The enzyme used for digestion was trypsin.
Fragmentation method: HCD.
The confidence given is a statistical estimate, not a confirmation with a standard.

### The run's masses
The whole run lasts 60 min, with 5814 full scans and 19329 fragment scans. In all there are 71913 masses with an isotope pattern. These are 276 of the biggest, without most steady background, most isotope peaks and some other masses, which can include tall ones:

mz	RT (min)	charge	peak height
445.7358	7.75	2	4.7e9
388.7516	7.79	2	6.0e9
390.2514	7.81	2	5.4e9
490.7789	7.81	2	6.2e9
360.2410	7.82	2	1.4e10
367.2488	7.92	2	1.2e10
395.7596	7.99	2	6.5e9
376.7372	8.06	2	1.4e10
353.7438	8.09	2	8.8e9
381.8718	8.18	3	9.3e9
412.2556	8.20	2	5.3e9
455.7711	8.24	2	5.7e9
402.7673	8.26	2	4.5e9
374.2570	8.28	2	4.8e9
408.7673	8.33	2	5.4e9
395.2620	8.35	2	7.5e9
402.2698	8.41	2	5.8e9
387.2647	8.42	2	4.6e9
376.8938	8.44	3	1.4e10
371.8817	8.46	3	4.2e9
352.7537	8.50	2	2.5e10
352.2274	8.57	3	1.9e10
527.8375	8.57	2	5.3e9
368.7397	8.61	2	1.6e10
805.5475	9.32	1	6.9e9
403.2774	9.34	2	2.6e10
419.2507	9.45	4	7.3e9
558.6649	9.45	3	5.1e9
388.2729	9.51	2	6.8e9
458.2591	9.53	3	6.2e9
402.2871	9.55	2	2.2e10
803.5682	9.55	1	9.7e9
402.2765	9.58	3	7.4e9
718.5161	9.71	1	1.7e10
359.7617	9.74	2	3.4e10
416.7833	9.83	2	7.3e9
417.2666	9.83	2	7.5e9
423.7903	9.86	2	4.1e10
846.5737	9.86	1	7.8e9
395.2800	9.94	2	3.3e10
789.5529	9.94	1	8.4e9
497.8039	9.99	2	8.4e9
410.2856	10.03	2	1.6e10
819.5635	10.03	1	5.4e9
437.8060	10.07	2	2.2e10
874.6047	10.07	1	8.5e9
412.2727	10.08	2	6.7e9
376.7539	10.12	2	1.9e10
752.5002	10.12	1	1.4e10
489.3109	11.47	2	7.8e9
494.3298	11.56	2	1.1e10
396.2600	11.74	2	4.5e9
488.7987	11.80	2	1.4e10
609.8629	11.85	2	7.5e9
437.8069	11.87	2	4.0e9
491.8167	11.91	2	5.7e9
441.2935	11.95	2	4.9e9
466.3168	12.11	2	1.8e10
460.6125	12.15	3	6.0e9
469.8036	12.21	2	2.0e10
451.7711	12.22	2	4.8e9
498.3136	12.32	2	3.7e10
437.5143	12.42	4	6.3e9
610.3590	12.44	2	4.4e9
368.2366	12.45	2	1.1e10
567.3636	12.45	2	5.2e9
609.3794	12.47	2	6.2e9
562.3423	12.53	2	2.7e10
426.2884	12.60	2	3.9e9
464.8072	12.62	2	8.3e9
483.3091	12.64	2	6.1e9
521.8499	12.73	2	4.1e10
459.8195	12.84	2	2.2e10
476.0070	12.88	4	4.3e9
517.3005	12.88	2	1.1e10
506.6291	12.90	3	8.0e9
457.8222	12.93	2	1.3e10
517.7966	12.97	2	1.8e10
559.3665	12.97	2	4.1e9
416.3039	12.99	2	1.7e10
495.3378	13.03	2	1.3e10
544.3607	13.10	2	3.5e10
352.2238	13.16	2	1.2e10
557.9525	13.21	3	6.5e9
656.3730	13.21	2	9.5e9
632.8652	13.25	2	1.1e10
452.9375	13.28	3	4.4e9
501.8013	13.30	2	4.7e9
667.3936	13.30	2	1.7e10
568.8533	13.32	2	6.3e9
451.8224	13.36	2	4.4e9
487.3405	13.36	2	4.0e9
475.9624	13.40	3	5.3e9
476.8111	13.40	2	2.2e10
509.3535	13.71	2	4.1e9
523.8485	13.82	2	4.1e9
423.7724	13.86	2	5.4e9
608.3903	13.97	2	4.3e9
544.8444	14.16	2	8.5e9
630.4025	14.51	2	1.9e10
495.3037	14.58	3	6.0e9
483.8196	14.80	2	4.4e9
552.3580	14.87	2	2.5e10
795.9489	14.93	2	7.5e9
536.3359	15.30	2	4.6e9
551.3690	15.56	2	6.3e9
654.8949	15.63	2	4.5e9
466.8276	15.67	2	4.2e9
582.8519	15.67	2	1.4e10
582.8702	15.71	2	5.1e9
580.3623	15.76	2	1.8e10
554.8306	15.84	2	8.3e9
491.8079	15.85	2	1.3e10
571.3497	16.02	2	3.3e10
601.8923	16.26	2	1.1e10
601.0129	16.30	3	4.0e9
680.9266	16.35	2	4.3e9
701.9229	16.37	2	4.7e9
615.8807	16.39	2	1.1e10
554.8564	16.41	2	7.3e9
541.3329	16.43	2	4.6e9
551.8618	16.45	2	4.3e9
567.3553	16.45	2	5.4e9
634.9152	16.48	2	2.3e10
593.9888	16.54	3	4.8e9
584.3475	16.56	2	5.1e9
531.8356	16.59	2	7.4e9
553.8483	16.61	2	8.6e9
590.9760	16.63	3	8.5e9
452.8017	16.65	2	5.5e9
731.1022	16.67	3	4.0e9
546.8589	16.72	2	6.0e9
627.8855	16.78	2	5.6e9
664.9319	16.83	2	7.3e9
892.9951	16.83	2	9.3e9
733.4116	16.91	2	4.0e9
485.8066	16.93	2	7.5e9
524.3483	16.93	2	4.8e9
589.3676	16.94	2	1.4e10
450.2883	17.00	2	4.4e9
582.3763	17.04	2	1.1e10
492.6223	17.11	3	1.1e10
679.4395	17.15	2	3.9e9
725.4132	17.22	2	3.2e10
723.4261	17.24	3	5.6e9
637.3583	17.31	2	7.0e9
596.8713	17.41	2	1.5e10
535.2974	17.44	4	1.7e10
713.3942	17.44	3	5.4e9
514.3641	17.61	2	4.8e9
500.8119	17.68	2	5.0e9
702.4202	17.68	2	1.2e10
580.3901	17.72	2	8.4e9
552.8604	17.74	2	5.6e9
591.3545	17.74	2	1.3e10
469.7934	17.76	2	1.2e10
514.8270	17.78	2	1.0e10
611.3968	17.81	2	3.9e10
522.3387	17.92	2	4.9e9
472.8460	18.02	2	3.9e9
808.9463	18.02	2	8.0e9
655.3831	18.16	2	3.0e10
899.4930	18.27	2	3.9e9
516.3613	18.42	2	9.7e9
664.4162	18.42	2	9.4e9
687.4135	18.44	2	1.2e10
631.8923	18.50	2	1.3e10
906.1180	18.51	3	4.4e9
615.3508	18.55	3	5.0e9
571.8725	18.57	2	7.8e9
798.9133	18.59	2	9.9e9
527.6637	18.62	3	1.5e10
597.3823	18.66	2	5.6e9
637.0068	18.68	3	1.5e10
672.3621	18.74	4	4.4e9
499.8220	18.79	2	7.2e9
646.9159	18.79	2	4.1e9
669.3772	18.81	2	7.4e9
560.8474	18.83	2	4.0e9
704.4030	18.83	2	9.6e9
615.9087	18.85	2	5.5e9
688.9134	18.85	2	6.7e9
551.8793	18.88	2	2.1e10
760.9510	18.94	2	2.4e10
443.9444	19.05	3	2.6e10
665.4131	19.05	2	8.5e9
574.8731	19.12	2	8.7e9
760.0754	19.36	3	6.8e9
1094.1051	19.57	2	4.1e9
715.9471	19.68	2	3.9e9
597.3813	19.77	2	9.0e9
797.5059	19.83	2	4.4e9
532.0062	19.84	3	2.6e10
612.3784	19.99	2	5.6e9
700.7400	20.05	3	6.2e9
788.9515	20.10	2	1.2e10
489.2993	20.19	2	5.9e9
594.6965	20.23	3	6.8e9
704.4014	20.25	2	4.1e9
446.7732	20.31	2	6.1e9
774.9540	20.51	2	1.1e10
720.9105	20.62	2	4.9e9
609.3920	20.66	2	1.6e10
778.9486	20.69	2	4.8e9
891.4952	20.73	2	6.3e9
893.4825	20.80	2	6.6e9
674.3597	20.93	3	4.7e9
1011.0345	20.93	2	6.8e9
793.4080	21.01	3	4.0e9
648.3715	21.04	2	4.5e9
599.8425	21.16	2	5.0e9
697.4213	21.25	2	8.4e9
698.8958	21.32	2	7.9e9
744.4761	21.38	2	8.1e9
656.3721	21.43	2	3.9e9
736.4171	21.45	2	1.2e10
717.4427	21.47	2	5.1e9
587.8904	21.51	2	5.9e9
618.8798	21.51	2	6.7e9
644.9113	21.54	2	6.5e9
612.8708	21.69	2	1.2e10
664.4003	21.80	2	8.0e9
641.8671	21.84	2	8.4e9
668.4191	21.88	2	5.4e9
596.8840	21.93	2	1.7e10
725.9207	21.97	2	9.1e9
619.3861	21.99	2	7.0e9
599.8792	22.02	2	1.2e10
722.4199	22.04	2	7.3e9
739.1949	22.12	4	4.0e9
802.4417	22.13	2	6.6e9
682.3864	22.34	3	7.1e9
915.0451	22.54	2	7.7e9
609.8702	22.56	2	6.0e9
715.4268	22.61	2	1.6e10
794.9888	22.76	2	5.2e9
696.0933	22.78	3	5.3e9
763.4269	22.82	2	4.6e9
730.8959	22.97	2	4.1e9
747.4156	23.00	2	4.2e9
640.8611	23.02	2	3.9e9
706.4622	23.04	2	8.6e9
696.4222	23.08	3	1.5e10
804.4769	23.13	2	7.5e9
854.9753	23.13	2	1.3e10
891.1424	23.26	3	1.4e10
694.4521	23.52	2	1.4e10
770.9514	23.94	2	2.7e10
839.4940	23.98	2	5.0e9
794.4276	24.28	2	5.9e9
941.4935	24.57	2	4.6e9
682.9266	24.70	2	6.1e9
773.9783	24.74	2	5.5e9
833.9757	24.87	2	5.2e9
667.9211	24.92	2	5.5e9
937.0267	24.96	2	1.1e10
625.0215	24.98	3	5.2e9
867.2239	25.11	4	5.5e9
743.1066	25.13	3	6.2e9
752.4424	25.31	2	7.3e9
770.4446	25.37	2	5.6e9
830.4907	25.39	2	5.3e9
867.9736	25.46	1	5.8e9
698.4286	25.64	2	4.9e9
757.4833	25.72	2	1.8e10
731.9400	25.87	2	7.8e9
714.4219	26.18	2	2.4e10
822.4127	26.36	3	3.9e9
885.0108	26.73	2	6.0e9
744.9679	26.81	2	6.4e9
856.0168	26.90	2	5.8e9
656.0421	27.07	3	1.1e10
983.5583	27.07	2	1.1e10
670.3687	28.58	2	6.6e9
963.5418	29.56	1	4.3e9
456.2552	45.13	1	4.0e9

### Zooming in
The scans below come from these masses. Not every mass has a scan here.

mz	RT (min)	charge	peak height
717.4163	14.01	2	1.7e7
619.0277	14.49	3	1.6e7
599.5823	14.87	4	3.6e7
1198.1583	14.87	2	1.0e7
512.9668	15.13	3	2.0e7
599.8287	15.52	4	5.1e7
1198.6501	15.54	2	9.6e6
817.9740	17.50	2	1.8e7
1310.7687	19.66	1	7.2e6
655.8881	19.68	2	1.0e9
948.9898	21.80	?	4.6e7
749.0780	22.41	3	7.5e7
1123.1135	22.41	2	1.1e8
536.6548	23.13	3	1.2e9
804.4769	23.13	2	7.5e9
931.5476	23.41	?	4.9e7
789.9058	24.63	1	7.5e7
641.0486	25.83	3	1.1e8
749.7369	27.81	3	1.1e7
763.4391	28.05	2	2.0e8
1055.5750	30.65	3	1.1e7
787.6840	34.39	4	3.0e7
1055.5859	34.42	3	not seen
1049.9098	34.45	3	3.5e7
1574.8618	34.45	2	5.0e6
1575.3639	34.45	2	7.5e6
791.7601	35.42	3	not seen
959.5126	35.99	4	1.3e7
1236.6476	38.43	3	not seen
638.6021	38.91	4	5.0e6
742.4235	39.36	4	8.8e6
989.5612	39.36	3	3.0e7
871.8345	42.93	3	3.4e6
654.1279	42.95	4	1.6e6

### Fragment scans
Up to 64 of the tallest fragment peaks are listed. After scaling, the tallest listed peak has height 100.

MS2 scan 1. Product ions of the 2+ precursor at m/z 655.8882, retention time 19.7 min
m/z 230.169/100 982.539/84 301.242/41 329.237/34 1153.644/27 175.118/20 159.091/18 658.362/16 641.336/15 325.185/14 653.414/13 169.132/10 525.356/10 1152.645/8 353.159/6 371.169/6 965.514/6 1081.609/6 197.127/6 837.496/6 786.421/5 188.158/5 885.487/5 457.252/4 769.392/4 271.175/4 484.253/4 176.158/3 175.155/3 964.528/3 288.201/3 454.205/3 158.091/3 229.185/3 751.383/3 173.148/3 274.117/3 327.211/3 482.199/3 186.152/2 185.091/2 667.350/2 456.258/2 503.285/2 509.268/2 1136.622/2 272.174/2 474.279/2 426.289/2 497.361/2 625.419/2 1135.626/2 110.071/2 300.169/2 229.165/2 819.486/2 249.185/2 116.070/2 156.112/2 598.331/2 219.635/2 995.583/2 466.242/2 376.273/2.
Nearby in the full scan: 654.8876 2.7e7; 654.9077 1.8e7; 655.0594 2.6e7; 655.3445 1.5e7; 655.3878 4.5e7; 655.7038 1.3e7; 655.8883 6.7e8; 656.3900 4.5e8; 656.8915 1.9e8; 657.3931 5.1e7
Ion assignments:
y1-NH3 158.091
imm W 159.091
int PV-CO 169.132
y1 175.118
int PS 185.091
int PV 197.127
cleaved tag 230.169
y2-NH3 271.175
int WL-CO 272.174
int SW 274.117
y2 288.201
int WL 300.169
a1 301.242
int PVQ 325.185
b1 329.237
int PSW-H2O 353.159
int PSW 371.169
b2 426.289
y3-NH3 457.252
y3 474.279
int PSWL 484.253
a3 497.361
int PVQPS 509.268
b3 525.356
a4 625.419
y5-NH3 641.336
b4 653.414
y5 658.362
y6-NH3 769.392
y6 786.421
b6-H2O 819.486
b6 837.496
y7 885.487
y8-H2O 964.528
y8-NH3 965.514
y8 982.539
Possible peptides:
- [+229.1629]-VPVQPSWLR, 99%

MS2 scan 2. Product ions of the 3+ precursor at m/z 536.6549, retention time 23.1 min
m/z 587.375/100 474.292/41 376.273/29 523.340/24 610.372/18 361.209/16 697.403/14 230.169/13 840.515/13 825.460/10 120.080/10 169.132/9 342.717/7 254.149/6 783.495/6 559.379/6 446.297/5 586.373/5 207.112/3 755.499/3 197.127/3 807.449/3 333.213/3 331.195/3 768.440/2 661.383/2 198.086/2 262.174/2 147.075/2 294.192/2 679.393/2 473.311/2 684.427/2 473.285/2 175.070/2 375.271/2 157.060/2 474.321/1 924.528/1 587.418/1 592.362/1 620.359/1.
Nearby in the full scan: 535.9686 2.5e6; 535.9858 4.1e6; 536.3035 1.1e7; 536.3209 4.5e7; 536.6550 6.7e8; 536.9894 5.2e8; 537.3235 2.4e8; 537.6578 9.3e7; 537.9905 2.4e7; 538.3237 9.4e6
Ion assignments:
imm F 120.080
int SS-CO 147.075
int SS-H2O 157.060
int PV-CO 169.132
int SS 175.070
int PV 197.127
cleaved tag 230.169
int PVG 254.149
y2^2+ 262.174
a1 333.213
b1 361.209
y1 376.273
a2 446.297
b2 474.292
y2 523.340
a3 559.379
b3 587.375
y3-H2O 592.362
y3 610.372
y4-H2O 679.393
b4 684.427
y4 697.403
a5 755.499
y5 768.440
b5 783.495
y6-H2O 807.449
y6 825.460
b6 840.515
y7 924.528
Possible peptides:
- [+229.1629]-MILPVGASSFK[+229.1629], 99%

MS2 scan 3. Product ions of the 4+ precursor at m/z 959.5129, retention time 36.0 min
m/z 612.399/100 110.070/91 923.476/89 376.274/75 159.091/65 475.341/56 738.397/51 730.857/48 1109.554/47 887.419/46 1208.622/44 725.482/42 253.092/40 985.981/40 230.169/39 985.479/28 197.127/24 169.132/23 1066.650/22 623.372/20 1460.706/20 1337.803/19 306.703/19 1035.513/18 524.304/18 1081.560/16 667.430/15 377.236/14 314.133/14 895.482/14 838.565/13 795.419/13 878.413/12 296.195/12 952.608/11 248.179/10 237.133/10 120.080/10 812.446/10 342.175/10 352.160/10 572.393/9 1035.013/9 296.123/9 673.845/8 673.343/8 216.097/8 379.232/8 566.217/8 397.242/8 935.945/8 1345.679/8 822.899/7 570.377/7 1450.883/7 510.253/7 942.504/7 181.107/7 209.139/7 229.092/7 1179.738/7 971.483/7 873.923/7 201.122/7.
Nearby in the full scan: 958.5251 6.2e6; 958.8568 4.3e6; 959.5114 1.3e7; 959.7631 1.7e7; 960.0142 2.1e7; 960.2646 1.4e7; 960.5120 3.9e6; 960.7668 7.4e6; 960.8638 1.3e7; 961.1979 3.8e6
Ion assignments:
imm H 110.070
imm F 120.080
imm W 159.091
int PV-CO 169.132
int PV 197.127
int VT 201.122
int VH-CO 209.139
int SQ 216.097
int NN 229.092
cleaved tag 230.169
int VH 237.133
int HD 253.092
int PSE-H2O 296.123
int PVV 296.195
y3^2+ 306.703
int PSE 314.133
int INN 342.175
int VHD 352.160
y1 376.274
b1 377.236
int PVVT 397.242
y2 475.341
int PSEPV 510.253
b2 524.304
y3 612.399
b3 623.372
b9^2+ 673.343
b9^2+ iso1 673.845
y4 725.482
b10^2+ 730.857
b4 738.397
b5 795.419
b12^2+ 822.899
y5 838.565
b13-H2O^2+ 878.413
b13^2+ 887.419
a6 895.482
b6 923.476
b14^2+ 935.945
y6 952.608
b15^2+ 985.479
b15^2+ iso1 985.981
b16^2+ 1035.013
b16^2+ iso1 1035.513
y7 1066.650
a7 1081.560
b7 1109.554
y8 1179.738
b8 1208.622
y10 1337.803
b9 1345.679
y11 1450.883
b10 1460.706
Possible peptides:
- [+229.1629]-FFVDGQWVHDPSEPVVTSQLGTINNLIHVK[+229.1629], 99%

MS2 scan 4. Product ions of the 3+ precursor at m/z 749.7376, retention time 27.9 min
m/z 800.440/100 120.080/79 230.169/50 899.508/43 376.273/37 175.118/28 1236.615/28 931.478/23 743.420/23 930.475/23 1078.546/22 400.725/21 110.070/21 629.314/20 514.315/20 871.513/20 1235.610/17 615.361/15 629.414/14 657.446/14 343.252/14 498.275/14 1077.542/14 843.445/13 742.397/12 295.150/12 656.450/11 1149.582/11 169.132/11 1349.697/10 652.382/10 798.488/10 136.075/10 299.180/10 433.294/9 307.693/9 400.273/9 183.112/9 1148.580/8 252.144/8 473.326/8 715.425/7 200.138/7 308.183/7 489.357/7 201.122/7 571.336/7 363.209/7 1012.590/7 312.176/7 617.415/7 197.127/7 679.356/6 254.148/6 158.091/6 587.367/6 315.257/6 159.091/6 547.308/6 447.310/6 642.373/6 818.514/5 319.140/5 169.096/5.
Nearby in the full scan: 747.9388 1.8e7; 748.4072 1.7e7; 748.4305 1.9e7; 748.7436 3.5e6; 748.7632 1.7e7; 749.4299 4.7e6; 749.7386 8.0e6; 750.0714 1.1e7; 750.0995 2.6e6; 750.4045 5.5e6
Ion assignments:
imm H 110.070
imm F 120.080
y1-NH3 158.091
y1 175.118
int IS-H2O 183.112
int IS 201.122
cleaved tag 230.169
y2-NH3 295.150
y2 312.176
a1 315.257
b1 343.252
b2 400.273
y4 498.275
b3 514.315
a4 587.367
b4 615.361
y5 629.314
a5 715.425
y6 742.397
b5 743.420
b6 800.440
y7 843.445
a7 871.513
b7 899.508
y8 930.475
y8 iso1 931.478
b8 1012.590
y9 1077.542
y10 1148.580
y10 iso1 1149.582
y11 1235.610
Possible peptides:
- [+229.1629]-LGNTQGVISAFSTIMSVHR, 99%

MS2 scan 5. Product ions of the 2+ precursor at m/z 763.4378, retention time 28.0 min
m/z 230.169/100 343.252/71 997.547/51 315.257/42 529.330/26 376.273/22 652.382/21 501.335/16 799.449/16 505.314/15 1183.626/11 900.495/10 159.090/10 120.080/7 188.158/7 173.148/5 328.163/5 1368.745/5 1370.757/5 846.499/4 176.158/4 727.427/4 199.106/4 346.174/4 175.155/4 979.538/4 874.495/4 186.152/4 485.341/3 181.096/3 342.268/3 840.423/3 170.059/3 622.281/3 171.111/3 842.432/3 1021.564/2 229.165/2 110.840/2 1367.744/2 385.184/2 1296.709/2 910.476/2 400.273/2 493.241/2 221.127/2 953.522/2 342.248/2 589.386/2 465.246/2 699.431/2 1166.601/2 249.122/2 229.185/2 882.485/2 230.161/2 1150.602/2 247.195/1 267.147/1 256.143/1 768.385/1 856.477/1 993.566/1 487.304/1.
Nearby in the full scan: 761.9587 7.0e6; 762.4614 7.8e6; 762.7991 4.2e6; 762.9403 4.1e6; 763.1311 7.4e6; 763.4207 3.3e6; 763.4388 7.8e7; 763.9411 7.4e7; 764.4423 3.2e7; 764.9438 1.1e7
Ion assignments:
imm F 120.080
imm W 159.090
int PT-CO 171.111
int PT-H2O 181.096
int PT 199.106
int TF-CO 221.127
cleaved tag 230.169
int TF 249.122
a1 315.257
int PTF-H2O 328.163
b1 343.252
int PTF 346.174
y1 376.273
int WPT 385.184
y2-H2O 487.304
int PTFF 493.241
a2 501.335
y2 505.314
b2 529.330
int PTFFE 622.281
y3 652.382
a4 699.431
b4 727.427
y4 799.449
a5 846.499
b5-H2O 856.477
b5 874.495
y5-H2O 882.485
y5 900.495
y6-H2O 979.538
a6 993.566
y6 997.547
b6 1021.564
b7 1150.602
y7-NH3 1166.601
y7 1183.626
Possible peptides:
- [+229.1629]-LWPTFFEK[+229.1629], 99%

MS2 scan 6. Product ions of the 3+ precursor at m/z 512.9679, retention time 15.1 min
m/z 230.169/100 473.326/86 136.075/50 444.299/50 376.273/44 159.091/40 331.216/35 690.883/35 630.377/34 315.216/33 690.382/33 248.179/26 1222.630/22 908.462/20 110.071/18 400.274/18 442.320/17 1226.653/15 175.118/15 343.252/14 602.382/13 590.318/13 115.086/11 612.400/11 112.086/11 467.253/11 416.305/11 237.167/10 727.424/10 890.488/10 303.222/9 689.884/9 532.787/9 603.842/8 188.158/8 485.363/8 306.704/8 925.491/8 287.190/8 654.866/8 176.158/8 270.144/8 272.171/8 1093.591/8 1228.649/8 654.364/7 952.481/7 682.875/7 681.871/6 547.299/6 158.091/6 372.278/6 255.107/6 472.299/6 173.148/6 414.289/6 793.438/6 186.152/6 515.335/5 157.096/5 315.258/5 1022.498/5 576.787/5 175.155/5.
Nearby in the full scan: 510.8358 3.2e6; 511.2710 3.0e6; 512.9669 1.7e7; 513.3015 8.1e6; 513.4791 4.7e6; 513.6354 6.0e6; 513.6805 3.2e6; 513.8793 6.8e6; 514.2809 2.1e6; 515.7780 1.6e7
Ion assignments:
imm R-NH3 112.086
imm Y 136.075
imm W 159.091
cleaved tag 230.169
y2^2+ 237.167
a1 303.222
y3-NH3^2+ 306.704
y3^2+ 315.216
b1 331.216
y1 376.273
a2 416.305
b2 444.299
y2 473.326
b6^2+ 532.787
y6^2+ 547.299
a3 602.382
y7^2+ 603.842
y3-NH3 612.400
b3 630.377
y4-NH3 727.424
b4 793.438
y5-NH3 890.488
b5 908.462
y6 1093.591
Possible peptides:
- [+229.1629]-TLWYDRPK[+229.1629], 99%

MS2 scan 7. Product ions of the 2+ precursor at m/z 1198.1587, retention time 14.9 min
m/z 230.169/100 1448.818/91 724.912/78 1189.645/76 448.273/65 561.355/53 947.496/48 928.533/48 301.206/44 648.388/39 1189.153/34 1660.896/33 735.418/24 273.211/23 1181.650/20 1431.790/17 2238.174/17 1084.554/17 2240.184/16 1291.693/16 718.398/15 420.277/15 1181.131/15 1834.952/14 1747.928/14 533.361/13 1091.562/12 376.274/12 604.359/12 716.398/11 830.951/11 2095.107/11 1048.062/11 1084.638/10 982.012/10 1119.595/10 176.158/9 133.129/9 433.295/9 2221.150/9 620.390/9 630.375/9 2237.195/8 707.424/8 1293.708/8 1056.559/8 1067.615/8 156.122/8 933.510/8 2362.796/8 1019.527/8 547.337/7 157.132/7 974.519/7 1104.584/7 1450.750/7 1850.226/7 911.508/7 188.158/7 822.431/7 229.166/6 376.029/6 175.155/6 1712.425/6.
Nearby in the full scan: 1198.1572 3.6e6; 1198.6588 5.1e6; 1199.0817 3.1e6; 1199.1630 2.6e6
Ion assignments:
cleaved tag 230.169
a1 273.211
b1 301.206
y1 376.274
a2 420.277
y2 433.295
b2 448.273
a3 533.361
y3 547.337
b3 561.355
y4 604.359
a4 620.390
b4-H2O 630.375
b4 648.388
a5 707.424
y11-NH3^2+ 716.398
y5 718.398
y11^2+ 724.912
b5 735.418
y13-NH3^2+ 822.431
y13^2+ 830.951
y7-NH3 911.508
y7 928.533
b7 947.496
y16^2+ 974.519
b16^2+ 982.012
y17^2+ 1048.062
a8 1056.559
y8-NH3 1067.615
b8 1084.554
y8 1084.638
y9-NH3 1181.650
precursor-H2O^2+ 1189.153
precursor-NH3^2+ 1189.645
y11-NH3 1431.790
y11 1448.818
b11-NH3 1450.750
y13 1660.896
y14 1747.928
y15 1834.952
y17 2095.107
Possible peptides:
- [+229.1629]-AFLSSPDHLNRPINGNGK[+229.1629], 99%

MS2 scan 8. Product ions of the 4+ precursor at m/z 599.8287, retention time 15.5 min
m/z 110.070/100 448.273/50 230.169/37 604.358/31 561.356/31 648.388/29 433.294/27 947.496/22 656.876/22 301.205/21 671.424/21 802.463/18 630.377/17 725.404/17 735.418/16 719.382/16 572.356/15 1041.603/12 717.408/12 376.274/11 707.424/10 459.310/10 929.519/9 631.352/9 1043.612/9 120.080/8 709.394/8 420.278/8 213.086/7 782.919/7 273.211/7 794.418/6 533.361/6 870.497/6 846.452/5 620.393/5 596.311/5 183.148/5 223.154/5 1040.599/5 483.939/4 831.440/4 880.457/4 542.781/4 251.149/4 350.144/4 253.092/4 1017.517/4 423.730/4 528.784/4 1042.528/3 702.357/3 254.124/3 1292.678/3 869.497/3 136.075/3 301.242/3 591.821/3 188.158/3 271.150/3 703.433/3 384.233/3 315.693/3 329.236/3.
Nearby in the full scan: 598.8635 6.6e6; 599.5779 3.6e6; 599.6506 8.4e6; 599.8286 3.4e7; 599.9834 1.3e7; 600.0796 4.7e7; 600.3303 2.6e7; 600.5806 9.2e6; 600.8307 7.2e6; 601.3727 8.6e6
Against scan 7, this peptide measures about 0.98 Da heavier. The peaks in common include that scan's b2, b3, b4, b5, b7, y1, y2 and y4. Moved by the same mass, divided by the ion's charge: that scan's y5 to 719.382, y7 to 929.519, y11^2+ to 725.404, y13^2+ to 831.440.
Ion assignments:
imm H 110.070
imm F 120.080
int PD 213.086
int HL-CO 223.154
cleaved tag 230.169
int HL 251.149
int DH 253.092
int NR 271.150
a1 273.211
b1 301.205
int PDH 350.144
y1 376.274
int LNR 384.233
a2 420.278
y2 433.294
b2 448.273
y11^3+ 483.939
a3 533.361
b8^2+ 542.781
b3 561.356
y9-NH3^2+ 591.821
y4 604.358
a4 620.393
b4-H2O 630.377
b4 648.388
y10^2+ 656.876
y5-NH3 702.357
a5 707.424
b5-H2O 717.408
y5 719.382
y11^2+ 725.404
b5 735.418
b12^2+ 782.919
y13^2+ 831.440
y7 929.519
b7 947.496
Possible peptides:
- [+229.1629]-AFLSSPDHLNRPIN[+0.9840]GNGK[+229.1629], 90%
- [+229.1629]-AFLSSPDHLNRPINGN[+0.9840]GK[+229.1629], 5%

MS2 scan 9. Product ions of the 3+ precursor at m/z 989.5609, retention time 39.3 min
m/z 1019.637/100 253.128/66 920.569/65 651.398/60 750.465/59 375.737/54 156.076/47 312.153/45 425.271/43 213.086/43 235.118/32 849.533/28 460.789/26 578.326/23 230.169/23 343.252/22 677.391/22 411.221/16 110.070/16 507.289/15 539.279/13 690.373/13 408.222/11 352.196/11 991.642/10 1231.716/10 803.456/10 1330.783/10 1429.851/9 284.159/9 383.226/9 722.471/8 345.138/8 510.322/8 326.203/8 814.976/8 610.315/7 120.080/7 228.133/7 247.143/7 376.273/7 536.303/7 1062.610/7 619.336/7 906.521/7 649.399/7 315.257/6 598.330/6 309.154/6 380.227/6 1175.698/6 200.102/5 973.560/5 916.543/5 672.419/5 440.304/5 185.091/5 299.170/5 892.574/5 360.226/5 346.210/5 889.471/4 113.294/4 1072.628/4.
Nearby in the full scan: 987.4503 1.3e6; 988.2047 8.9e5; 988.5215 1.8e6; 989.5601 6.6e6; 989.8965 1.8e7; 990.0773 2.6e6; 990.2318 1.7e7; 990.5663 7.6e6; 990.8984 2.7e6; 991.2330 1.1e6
Ion assignments:
imm H 110.070
imm F 120.080
y1 156.076
int PD-CO 185.091
int QA 200.102
int PD 213.086
int VQ 228.133
cleaved tag 230.169
y2-H2O 235.118
int VF 247.143
y2 253.128
int VQA 299.170
int PPN 309.154
int VPD 312.153
a1 315.257
b1 343.252
int TGAD 345.138
int VFV 346.210
y3 352.196
int LVF 360.226
int PPNV 408.222
int VPDV 411.221
b2 440.304
int PPNVV 507.289
int PDVVQ 539.279
int PPNVVA 578.326
y5 598.330
int PDVVQA 610.315
b4 651.398
a5 722.471
b5 750.465
b6 849.533
a7 892.574
b7 920.569
a8 991.642
b8 1019.637
b10 1231.716
b11 1330.783
b12 1429.851
Possible peptides:
- [+229.1629]-LPPNVVAVPDVVQAATGADILVFVVPH, 99%

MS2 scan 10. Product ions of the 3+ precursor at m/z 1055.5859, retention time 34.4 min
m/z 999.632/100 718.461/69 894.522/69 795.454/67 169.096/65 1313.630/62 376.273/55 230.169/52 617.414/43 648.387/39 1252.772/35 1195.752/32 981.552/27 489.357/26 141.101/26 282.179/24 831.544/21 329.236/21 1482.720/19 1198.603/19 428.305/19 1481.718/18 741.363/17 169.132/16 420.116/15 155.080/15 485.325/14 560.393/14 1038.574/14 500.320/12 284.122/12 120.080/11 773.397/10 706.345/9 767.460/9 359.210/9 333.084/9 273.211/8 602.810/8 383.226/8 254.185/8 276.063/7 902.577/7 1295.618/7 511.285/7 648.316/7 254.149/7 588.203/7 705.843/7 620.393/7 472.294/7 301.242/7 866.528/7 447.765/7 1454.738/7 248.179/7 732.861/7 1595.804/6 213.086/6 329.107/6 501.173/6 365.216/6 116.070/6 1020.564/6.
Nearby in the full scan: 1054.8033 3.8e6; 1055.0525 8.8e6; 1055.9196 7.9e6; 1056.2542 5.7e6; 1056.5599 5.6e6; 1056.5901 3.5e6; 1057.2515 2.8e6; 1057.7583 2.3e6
Ion assignments:
imm F 120.080
int PA-CO 141.101
int GP 155.080
int PA 169.096
int DP 213.086
cleaved tag 230.169
int GPV 254.149
int C[+57.0215]D 276.063
int PAI 282.179
int DPA 284.122
a1 301.242
b1 329.236
int GC[+57.0215]D 333.084
int PVPA 365.216
y1 376.273
int PAIT 383.226
int SGC[+57.0215]D 420.116
b2 428.305
b3 485.325
y2 489.357
y8^2+ 500.320
int PAITGA 511.285
y3 560.393
y4 617.414
a4 620.393
b4 648.387
y5 718.461
a5 767.460
b5 795.454
y6 831.544
a6 866.528
b6 894.522
y7 902.577
b7 981.552
y8 999.632
b8-H2O 1020.564
b8 1038.574
y10 1195.752
b9 1198.603
y11 1252.772
b10-H2O 1295.618
b10 1313.630
b12 1481.718
b12 iso1 1482.720
Possible peptides:
- [+229.1629]-VVGYFVSGC[+57.0215]DPAIM[+15.9949]GIGPVPAITGALK[+229.1629] picked at isotope +1, 90%

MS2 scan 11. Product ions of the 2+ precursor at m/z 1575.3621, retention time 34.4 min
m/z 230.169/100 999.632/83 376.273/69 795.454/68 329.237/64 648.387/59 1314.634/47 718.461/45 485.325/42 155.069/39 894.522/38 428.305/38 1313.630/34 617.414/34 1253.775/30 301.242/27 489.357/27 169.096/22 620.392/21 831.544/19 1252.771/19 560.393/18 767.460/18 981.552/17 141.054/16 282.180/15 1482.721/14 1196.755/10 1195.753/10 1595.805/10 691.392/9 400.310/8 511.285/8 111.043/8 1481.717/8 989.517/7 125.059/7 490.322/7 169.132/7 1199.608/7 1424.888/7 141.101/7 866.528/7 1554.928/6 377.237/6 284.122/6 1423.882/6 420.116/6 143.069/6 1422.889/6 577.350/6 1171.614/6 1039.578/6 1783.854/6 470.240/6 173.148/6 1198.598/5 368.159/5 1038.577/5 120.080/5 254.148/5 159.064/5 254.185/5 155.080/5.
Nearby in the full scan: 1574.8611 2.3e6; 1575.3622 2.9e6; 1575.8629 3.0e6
Ion assignments:
imm F 120.080
int PA-CO 141.101
int GP 155.080
int PA 169.096
cleaved tag 230.169
int GPV 254.148
int PAI 282.180
int DPA 284.122
a1 301.242
b1 329.237
int GYF 368.159
y1 376.273
a2 400.310
int SGC[+57.0215]D 420.116
b2 428.305
int PAIMG 470.240
b3 485.325
y2 489.357
int PAITGA 511.285
y3 560.393
y4 617.414
a4 620.392
b4 648.387
y5 718.461
a5 767.460
b5 795.454
y6 831.544
a6 866.528
b6 894.522
b7 981.552
y8 999.632
b8 1038.577
b8 iso1 1039.578
y10 1195.753
y10 iso1 1196.755
b9 1198.598
b9 iso1 1199.608
y11 1252.771
y11 iso1 1253.775
b10 1313.630
b10 iso1 1314.634
y13 1422.889
y13 iso1 1423.882
y13 iso2 1424.888
b12 1481.717
b12 iso1 1482.721
Possible peptides:
- [+229.1629]-VVGYFVSGC[+57.0215]DPAIMGIGPVPAITGALK[+229.1629] picked at isotope +2, 99%

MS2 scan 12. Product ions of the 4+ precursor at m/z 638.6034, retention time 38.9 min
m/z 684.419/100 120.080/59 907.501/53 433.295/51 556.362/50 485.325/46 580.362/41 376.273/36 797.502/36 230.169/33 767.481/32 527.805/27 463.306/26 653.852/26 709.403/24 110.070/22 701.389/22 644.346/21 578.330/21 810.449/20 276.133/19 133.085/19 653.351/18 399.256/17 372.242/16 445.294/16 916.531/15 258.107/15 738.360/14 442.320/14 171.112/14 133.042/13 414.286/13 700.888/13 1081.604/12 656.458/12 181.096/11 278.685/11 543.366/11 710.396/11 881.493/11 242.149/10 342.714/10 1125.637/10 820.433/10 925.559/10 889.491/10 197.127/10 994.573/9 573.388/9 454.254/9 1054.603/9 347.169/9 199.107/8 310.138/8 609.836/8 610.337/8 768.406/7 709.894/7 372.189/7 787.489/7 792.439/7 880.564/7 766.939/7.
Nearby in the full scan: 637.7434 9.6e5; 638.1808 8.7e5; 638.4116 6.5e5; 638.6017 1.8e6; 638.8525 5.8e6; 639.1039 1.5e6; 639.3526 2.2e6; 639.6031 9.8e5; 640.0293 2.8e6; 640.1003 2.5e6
Ion assignments:
imm F 120.080
int PT-CO 171.112
int PT-H2O 181.096
int PT 199.107
cleaved tag 230.169
int QL 242.149
int QE 258.107
int FQ 276.133
int AFQ 347.169
b2 372.242
y1 376.273
y2 433.295
y6^2+ 454.254
b3 485.325
b4 556.362
y3 580.362
b5 684.419
y4 709.403
y5-H2O 792.439
b6 797.502
y5 810.449
y6-H2O 889.491
y6 907.501
b7 925.559
b8 1054.603
b9 1125.637
Possible peptides:
- [+229.1629]-AALAQLQEAFQMIPTEFGK[+229.1629], 99%

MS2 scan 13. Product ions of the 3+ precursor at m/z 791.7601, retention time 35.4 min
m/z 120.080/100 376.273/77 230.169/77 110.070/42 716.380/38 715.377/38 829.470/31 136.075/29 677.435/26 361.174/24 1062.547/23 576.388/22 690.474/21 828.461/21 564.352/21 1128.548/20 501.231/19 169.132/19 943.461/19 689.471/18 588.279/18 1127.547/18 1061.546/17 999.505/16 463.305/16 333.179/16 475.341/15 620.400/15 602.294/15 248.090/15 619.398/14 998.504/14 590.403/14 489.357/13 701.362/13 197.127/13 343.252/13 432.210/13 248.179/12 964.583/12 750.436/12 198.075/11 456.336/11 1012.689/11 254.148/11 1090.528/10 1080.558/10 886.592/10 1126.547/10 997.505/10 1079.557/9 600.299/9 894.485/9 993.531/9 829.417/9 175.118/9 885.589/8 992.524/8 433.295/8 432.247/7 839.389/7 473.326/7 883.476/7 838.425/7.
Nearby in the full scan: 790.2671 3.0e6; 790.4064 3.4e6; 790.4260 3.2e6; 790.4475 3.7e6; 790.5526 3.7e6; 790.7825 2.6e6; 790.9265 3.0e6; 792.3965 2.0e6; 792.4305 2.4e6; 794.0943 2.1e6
Ion assignments:
imm H 110.070
imm F 120.080
cleaved tag 230.169
y1 376.273
y2 489.357
b3 588.279
y3 590.403
b4 701.362
b5 829.417
b6 943.461
b15^2+ 999.505
b7 1090.528
Possible peptides:
- [+229.1629]-NDEIQNFIDTLNHTLK[+229.1629], 99%

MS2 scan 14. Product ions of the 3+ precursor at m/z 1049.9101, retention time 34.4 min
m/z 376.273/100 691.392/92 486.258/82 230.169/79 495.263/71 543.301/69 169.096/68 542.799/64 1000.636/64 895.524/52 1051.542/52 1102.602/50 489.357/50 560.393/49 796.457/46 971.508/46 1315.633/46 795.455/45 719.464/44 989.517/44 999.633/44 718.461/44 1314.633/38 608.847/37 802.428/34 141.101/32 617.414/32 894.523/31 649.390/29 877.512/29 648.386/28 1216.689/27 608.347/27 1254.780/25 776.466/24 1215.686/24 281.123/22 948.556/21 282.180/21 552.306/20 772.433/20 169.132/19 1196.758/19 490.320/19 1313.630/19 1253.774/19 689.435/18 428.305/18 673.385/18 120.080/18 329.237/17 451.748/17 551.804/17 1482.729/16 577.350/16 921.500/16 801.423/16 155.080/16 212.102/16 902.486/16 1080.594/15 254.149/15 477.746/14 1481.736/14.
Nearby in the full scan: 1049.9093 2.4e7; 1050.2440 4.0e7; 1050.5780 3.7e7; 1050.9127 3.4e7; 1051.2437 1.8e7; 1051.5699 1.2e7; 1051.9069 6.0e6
Ion assignments:
imm F 120.080
cleaved tag 230.169
int GPV 254.149
int PAI 282.180
b1 329.237
y1 376.273
b2 428.305
y2 489.357
y3 560.393
y4 617.414
b4 648.386
y5 718.461
b5 795.455
b5 iso1 796.457
b6 894.523
y8 999.633
b10 1313.630
Possible peptides:
- [+229.1629]-VVGYFVSGC[+57.0215]DPAIMGIGPVPAITGALK[+229.1629], 99%

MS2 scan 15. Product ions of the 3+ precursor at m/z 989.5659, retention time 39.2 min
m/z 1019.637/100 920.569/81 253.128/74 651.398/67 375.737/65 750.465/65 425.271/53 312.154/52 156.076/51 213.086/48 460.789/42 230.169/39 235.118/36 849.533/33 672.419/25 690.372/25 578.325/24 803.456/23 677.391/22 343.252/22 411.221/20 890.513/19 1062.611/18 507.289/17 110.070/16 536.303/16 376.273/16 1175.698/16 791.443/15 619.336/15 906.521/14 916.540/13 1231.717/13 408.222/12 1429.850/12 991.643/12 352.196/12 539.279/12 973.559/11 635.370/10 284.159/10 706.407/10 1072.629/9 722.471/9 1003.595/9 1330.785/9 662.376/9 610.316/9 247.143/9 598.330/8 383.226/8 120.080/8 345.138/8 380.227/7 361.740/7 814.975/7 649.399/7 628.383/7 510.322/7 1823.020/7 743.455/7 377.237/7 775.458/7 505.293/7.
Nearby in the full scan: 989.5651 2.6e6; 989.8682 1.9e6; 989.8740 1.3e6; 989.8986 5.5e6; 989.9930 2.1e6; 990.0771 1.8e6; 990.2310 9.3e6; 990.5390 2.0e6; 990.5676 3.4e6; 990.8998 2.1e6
The same precursor as scan 9 and at about the same time. Shared peaks include that scan's b8, b10, b11, b12, y1, y2, y3 and y5.
Ion assignments:
imm H 110.070
imm F 120.080
y1 156.076
cleaved tag 230.169
y2-H2O 235.118
y2 253.128
int VPD 312.154
b1 343.252
int TGAD 345.138
y3 352.196
int PPNV 408.222
int VPDV 411.221
int PPNVV 507.289
int PDVVQ 539.279
int PPNVVA 578.325
y5 598.330
int PDVVQA 610.316
b4 651.398
a5 722.471
b5 750.465
b6 849.533
b7 920.569
a8 991.643
b8 1019.637
b10 1231.717
b11 1330.785
b12 1429.850
Possible peptides:
- [+229.1629]-LPPNVVAVPDVVQAATGADILVFVVPH, 99%

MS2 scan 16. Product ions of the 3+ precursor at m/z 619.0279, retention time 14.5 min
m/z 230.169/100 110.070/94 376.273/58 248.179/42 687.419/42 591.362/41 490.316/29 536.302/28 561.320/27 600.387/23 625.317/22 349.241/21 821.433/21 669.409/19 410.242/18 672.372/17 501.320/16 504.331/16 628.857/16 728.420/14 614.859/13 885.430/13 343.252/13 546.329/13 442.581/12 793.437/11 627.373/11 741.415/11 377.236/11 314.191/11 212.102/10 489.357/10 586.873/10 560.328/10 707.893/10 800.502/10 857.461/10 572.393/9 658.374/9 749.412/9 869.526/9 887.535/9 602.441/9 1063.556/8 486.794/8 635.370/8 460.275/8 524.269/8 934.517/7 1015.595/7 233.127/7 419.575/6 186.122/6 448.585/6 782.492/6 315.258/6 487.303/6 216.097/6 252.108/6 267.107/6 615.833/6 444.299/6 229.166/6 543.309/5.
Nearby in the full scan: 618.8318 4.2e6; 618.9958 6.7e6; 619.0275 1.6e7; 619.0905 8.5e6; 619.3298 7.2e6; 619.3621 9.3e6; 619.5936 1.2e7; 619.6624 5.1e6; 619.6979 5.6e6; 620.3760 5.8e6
Ion assignments:
imm H 110.070
cleaved tag 230.169
y3^2+ 314.191
a1 315.258
b1 343.252
y1 376.273
b2 444.299
y2 490.316
b3 501.320
a4 572.393
b4 600.387
y3 627.373
b5-H2O 669.409
b5 687.419
y4 741.415
b6-H2O 782.492
b6 800.502
b7-H2O 869.526
b7 887.535
b8 1015.595
Possible peptides:
- [+229.1629]-LTGVSISQVNHNK[+229.1629], 99%

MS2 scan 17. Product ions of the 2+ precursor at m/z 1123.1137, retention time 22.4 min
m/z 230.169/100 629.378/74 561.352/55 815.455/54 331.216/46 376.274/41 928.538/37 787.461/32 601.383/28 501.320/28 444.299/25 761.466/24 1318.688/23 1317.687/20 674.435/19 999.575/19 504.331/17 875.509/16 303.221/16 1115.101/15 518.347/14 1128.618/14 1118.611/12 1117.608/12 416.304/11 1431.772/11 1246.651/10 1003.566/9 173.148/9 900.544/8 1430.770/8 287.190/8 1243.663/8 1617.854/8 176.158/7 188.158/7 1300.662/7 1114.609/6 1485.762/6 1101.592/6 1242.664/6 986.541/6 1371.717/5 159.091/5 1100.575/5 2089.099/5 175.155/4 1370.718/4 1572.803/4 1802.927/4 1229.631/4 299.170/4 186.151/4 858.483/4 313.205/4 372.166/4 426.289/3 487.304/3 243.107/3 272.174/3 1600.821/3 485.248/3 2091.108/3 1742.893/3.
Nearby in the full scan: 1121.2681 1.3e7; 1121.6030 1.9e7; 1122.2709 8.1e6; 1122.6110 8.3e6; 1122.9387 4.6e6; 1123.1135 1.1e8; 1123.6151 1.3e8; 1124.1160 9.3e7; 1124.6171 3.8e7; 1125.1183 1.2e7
Ion assignments:
imm W 159.091
cleaved tag 230.169
int NQ 243.107
int LGQ 299.170
a1 303.221
b1 331.216
int GQW 372.166
y1 376.274
a2 416.304
b2-H2O 426.289
b2 444.299
int LGQW 485.248
y2-NH3 487.304
b3 501.320
y2 504.331
y3 561.352
a4 601.383
b4 629.378
y4 674.435
y5 761.466
a5 787.461
b5 815.455
y6-NH3 858.483
y6 875.509
a6 900.544
b6 928.538
y7-NH3 986.541
b7 999.575
y7 1003.566
y8-NH3 1100.575
precursor-NH3^2+ 1114.609
precursor-NH3^2+ iso1 1115.101
y8 1117.608
y8 iso1 1118.611
b8 1128.618
y9-NH3 1229.631
b9 1242.664
b9 iso1 1243.663
y9 1246.651
y10-NH3 1300.662
y10 1317.687
y10 iso1 1318.688
b10 1370.718
b10 iso1 1371.717
y11 1430.770
y11 iso1 1431.772
Possible peptides:
- [+229.1629]-TLGQWIAENQNSLGQK[+229.1629], 99%

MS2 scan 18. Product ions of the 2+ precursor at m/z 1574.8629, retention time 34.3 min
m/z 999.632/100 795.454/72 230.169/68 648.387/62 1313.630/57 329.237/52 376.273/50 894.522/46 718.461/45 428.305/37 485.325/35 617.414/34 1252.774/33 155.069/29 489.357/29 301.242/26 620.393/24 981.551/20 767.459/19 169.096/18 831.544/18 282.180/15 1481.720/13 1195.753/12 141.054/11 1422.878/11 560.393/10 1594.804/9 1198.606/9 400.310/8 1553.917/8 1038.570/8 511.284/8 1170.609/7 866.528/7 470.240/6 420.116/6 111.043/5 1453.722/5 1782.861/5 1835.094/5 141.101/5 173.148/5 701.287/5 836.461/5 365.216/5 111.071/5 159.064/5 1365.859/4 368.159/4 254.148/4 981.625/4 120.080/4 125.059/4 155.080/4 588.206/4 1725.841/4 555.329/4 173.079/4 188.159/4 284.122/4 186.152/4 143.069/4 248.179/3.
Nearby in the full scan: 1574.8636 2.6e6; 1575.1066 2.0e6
Ion assignments:
imm F 120.080
int PA-CO 141.101
int GP 155.080
int PA 169.096
cleaved tag 230.169
int GPV 254.148
int PAI 282.180
int DPA 284.122
a1 301.242
b1 329.237
int PVPA 365.216
int GYF 368.159
y1 376.273
a2 400.310
int SGC[+57.0215]D 420.116
b2 428.305
int PAIMG 470.240
b3 485.325
y2 489.357
int PAITGA 511.284
y3 560.393
y4 617.414
a4 620.393
b4 648.387
y5 718.461
a5 767.459
b5 795.454
y6 831.544
a6 866.528
b6 894.522
b7 981.551
y8-H2O 981.625
y8 999.632
b8 1038.570
a9 1170.609
y10 1195.753
b9 1198.606
y11 1252.774
b10 1313.630
y12 1365.859
y13 1422.878
a12 1453.722
b12 1481.720
y14 1553.917
b13 1594.804
b14 1725.841
b15 1782.861
y17 1835.094
Possible peptides:
- [+229.1629]-VVGYFVSGC[+57.0215]DPAIMGIGPVPAITGALK[+229.1629] picked at isotope +1, 99%

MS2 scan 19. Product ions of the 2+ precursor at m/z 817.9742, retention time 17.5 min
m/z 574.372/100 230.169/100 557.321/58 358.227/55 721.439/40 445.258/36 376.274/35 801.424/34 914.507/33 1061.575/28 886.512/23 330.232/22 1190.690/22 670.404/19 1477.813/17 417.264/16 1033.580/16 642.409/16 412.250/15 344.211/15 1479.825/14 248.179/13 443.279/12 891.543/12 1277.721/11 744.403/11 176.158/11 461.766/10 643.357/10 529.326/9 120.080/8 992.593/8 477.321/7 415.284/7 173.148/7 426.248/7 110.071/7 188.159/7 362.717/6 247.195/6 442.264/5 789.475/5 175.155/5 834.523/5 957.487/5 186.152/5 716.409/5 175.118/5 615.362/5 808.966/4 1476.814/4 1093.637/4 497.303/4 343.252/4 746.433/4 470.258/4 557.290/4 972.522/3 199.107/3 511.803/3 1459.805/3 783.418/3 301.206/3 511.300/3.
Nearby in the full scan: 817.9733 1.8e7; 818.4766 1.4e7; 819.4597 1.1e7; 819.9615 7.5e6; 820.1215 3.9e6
Ion assignments:
imm F 120.080
int PT 199.107
cleaved tag 230.169
a1 330.232
b1 358.227
y1 376.274
a2 417.264
b2 445.258
int PTTGL 470.258
y2 477.321
y3 574.372
a4 615.362
b4 643.357
a5 716.409
y4 721.439
b5 744.403
b6-H2O 783.418
b6 801.424
precursor-H2O^2+ 808.966
y5 834.523
a7 886.512
y6 891.543
b7 914.507
y7 992.593
a8 1033.580
b8 1061.575
y8 1093.637
y9 1190.690
y10 1277.721
Possible peptides:
- [+229.1629]-QSPTTGLFPTK[+229.1629], 99%

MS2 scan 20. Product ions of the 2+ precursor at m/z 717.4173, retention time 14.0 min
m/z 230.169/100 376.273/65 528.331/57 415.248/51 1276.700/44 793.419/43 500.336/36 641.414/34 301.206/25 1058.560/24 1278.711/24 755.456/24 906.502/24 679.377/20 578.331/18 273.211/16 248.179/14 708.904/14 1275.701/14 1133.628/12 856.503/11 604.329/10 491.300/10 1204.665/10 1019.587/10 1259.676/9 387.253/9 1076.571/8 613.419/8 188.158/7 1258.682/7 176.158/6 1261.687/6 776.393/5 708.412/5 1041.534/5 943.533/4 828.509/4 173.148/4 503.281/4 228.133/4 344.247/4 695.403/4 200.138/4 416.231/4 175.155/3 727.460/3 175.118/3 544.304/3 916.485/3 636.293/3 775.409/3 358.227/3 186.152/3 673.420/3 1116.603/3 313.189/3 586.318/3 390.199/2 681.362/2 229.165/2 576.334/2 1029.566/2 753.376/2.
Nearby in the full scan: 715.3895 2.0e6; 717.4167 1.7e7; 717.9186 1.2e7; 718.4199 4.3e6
Ion assignments:
int NL-CO 200.138
int NL 228.133
cleaved tag 230.169
a1 273.211
b1 301.206
y1 376.273
a2 387.253
b2 415.248
y2 491.300
a3 500.336
b3 528.331
y3 578.331
a4 613.419
b4 641.414
y4 679.377
precursor-H2O^2+ 708.412
precursor-NH3^2+ 708.904
a5 727.460
b5 755.456
y5-H2O 775.409
y5-NH3 776.393
y5 793.419
a6 828.509
b6 856.503
y6 906.502
b7 943.533
y7 1019.587
b8-NH3 1041.534
b8 1058.560
y8-NH3 1116.603
y8 1133.628
Possible peptides:
- [+229.1629]-ANLINTSDK[+229.1629], 99%

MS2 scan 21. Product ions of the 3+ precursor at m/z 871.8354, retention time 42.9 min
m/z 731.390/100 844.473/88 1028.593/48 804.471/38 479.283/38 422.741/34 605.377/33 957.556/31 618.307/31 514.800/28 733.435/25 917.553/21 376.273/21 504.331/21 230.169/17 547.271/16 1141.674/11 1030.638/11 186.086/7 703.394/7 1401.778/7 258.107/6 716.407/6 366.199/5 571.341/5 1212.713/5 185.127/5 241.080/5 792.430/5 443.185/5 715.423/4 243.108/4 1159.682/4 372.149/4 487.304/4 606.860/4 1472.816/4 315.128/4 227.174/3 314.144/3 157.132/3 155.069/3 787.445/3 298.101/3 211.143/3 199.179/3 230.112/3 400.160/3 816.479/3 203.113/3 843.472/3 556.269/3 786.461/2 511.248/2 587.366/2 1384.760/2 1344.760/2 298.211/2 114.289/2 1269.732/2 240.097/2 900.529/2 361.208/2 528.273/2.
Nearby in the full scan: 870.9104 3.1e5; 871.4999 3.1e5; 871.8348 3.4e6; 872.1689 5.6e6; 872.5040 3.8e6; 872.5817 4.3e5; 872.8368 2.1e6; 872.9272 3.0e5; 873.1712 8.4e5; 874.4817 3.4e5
Ion assignments:
int AI-CO 157.132
int AI 185.127
int GQ 186.086
int II-CO 199.179
int II 227.174
int QT 230.112
cleaved tag 230.169
int QE-H2O 240.097
int GGQ 243.108
int QE 258.107
int AII 298.211
int AGGQ 314.144
int GQE 315.128
b1 361.208
int GGQE 372.149
y1 376.273
y2-NH3 487.304
y2 504.331
b3 547.271
y8-H2O^2+ 571.341
y3-H2O 587.366
y3 605.377
b4 618.307
a5 703.394
y4-H2O 715.423
y4-NH3 716.407
b5 731.390
y4 733.435
y5-H2O 786.461
y5-NH3 787.445
y5 804.471
a6 816.479
b6 844.473
y6-NH3 900.529
y6 917.553
b7 957.556
b8 1028.593
y7 1030.638
b9 1141.674
y8 1159.682
b10 1212.713
b11 1269.732
y10 1344.760
y11-NH3 1384.760
y11 1401.778
y12 1472.816
Possible peptides:
- [+229.1629]-MADAIILAIAGGQELLAQTQK[+229.1629], 99%

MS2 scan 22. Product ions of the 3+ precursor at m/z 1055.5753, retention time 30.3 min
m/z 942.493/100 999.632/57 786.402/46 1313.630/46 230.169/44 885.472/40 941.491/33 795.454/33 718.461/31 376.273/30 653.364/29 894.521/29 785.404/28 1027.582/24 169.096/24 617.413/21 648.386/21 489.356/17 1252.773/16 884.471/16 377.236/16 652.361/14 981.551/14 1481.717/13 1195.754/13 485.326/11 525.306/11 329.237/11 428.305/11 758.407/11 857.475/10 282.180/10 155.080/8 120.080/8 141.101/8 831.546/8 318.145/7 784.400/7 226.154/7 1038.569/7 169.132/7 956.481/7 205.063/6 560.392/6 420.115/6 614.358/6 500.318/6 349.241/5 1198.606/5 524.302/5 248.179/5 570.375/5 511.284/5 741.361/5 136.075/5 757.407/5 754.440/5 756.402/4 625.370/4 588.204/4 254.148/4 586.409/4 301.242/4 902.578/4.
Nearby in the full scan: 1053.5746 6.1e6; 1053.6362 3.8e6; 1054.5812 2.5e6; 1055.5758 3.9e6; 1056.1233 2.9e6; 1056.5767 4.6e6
Ion assignments:
imm F 120.080
imm Y 136.075
int PA-CO 141.101
int GP 155.080
int PA 169.096
int M[+15.9949]G 205.063
cleaved tag 230.169
int GPV 254.148
int PAI 282.180
a1 301.242
int IM[+15.9949]G 318.145
b1 329.237
y1 376.273
int SGC[+57.0215]D 420.115
b2 428.305
b3 485.326
y2 489.356
y8^2+ 500.318
int PAITGA 511.284
y3 560.392
y4 617.413
b4 648.386
y5 718.461
b5 795.454
y6 831.546
b6 894.521
y7 902.578
b7 981.551
y8 999.632
b8 1038.569
y10 1195.754
b9 1198.606
y11 1252.773
b10 1313.630
b12 1481.717
Possible peptides:
- [+229.1629]-VVGYFVSGC[+57.0215]DPAIM[+15.9949]GIGPVPAITGALK[+229.1629] picked at isotope +1, 99%

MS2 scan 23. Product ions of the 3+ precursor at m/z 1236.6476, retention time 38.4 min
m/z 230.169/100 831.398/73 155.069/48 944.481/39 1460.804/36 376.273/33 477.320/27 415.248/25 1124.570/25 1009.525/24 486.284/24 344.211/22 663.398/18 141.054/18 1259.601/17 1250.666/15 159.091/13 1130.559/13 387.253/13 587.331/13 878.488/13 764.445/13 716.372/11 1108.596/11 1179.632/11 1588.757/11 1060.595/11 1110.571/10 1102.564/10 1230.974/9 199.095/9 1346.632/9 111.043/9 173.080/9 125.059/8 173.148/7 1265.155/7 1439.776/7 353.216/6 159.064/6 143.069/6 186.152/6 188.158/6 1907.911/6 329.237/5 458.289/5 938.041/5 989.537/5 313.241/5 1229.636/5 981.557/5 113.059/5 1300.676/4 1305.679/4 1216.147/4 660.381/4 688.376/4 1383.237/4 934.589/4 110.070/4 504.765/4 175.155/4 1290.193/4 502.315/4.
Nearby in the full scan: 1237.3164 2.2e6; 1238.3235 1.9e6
Ion assignments:
imm W 159.091
cleaved tag 230.169
b1 344.211
int PIAA 353.216
y1 376.273
a2 387.253
b2 415.248
a3 458.289
y2 477.320
b3 486.284
int SGK[+229.1629] 502.315
b4 587.331
y3 663.398
a5 688.376
b5 716.372
y4 764.445
b6 831.398
y5 878.488
y13^2+ 938.041
b7 944.481
y14^2+ 981.557
y6 1009.525
y16^2+ 1060.595
a8 1102.564
y7 1108.596
b17^2+ 1124.570
b8 1130.559
y8 1179.632
b19^2+ 1229.636
precursor-NH3^3+ 1230.974
y9 1250.666
b9 1259.601
b20^2+ 1265.155
b21^2+ 1300.676
b10 1346.632
y11 1460.804
b12 1588.757
Possible peptides:
- [+229.1629]-NAATEDLWESLESASGK[+229.1629]PIAAVMNTWTK[+229.1629], 99%

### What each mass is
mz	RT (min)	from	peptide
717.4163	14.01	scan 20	[+229.1629]-ANLINTSDK[+229.1629]
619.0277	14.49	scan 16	[+229.1629]-LTGVSISQVNHNK[+229.1629]
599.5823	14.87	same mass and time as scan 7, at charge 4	[+229.1629]-AFLSSPDHLNRPINGNGK[+229.1629]
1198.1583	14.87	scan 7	[+229.1629]-AFLSSPDHLNRPINGNGK[+229.1629]
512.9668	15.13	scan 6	[+229.1629]-TLWYDRPK[+229.1629]
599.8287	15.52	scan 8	[+229.1629]-AFLSSPDHLNRPIN[+0.9840]GNGK[+229.1629] (site uncertain)
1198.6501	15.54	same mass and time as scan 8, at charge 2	[+229.1629]-AFLSSPDHLNRPIN[+0.9840]GNGK[+229.1629] (site uncertain)
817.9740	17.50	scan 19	[+229.1629]-QSPTTGLFPTK[+229.1629]
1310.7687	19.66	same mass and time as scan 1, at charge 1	[+229.1629]-VPVQPSWLR
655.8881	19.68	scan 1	[+229.1629]-VPVQPSWLR
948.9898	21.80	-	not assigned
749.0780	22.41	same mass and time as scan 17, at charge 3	[+229.1629]-TLGQWIAENQNSLGQK[+229.1629]
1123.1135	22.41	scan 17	[+229.1629]-TLGQWIAENQNSLGQK[+229.1629]
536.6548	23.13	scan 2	[+229.1629]-MILPVGASSFK[+229.1629]
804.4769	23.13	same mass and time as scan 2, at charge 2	[+229.1629]-MILPVGASSFK[+229.1629]
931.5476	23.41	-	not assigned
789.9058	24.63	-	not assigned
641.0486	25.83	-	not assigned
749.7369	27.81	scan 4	[+229.1629]-LGNTQGVISAFSTIMSVHR
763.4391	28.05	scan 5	[+229.1629]-LWPTFFEK[+229.1629]
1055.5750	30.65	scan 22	[+229.1629]-VVGYFVSGC[+57.0215]DPAIM[+15.9949]GIGPVPAITGALK[+229.1629] picked at isotope +1
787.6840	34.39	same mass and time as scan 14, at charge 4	[+229.1629]-VVGYFVSGC[+57.0215]DPAIMGIGPVPAITGALK[+229.1629]
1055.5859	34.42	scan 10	[+229.1629]-VVGYFVSGC[+57.0215]DPAIM[+15.9949]GIGPVPAITGALK[+229.1629] picked at isotope +1
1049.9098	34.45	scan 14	[+229.1629]-VVGYFVSGC[+57.0215]DPAIMGIGPVPAITGALK[+229.1629]
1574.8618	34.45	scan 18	[+229.1629]-VVGYFVSGC[+57.0215]DPAIMGIGPVPAITGALK[+229.1629] picked at isotope +1
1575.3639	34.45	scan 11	[+229.1629]-VVGYFVSGC[+57.0215]DPAIMGIGPVPAITGALK[+229.1629] picked at isotope +2
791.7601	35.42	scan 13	[+229.1629]-NDEIQNFIDTLNHTLK[+229.1629]
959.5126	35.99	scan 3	[+229.1629]-FFVDGQWVHDPSEPVVTSQLGTINNLIHVK[+229.1629]
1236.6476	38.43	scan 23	[+229.1629]-NAATEDLWESLESASGK[+229.1629]PIAAVMNTWTK[+229.1629]
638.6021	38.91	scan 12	[+229.1629]-AALAQLQEAFQMIPTEFGK[+229.1629]
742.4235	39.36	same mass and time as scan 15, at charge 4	[+229.1629]-LPPNVVAVPDVVQAATGADILVFVVPH
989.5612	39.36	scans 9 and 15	[+229.1629]-LPPNVVAVPDVVQAATGADILVFVVPH
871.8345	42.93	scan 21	[+229.1629]-MADAIILAIAGGQELLAQTQK[+229.1629]
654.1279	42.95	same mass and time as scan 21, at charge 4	[+229.1629]-MADAIILAIAGGQELLAQTQK[+229.1629]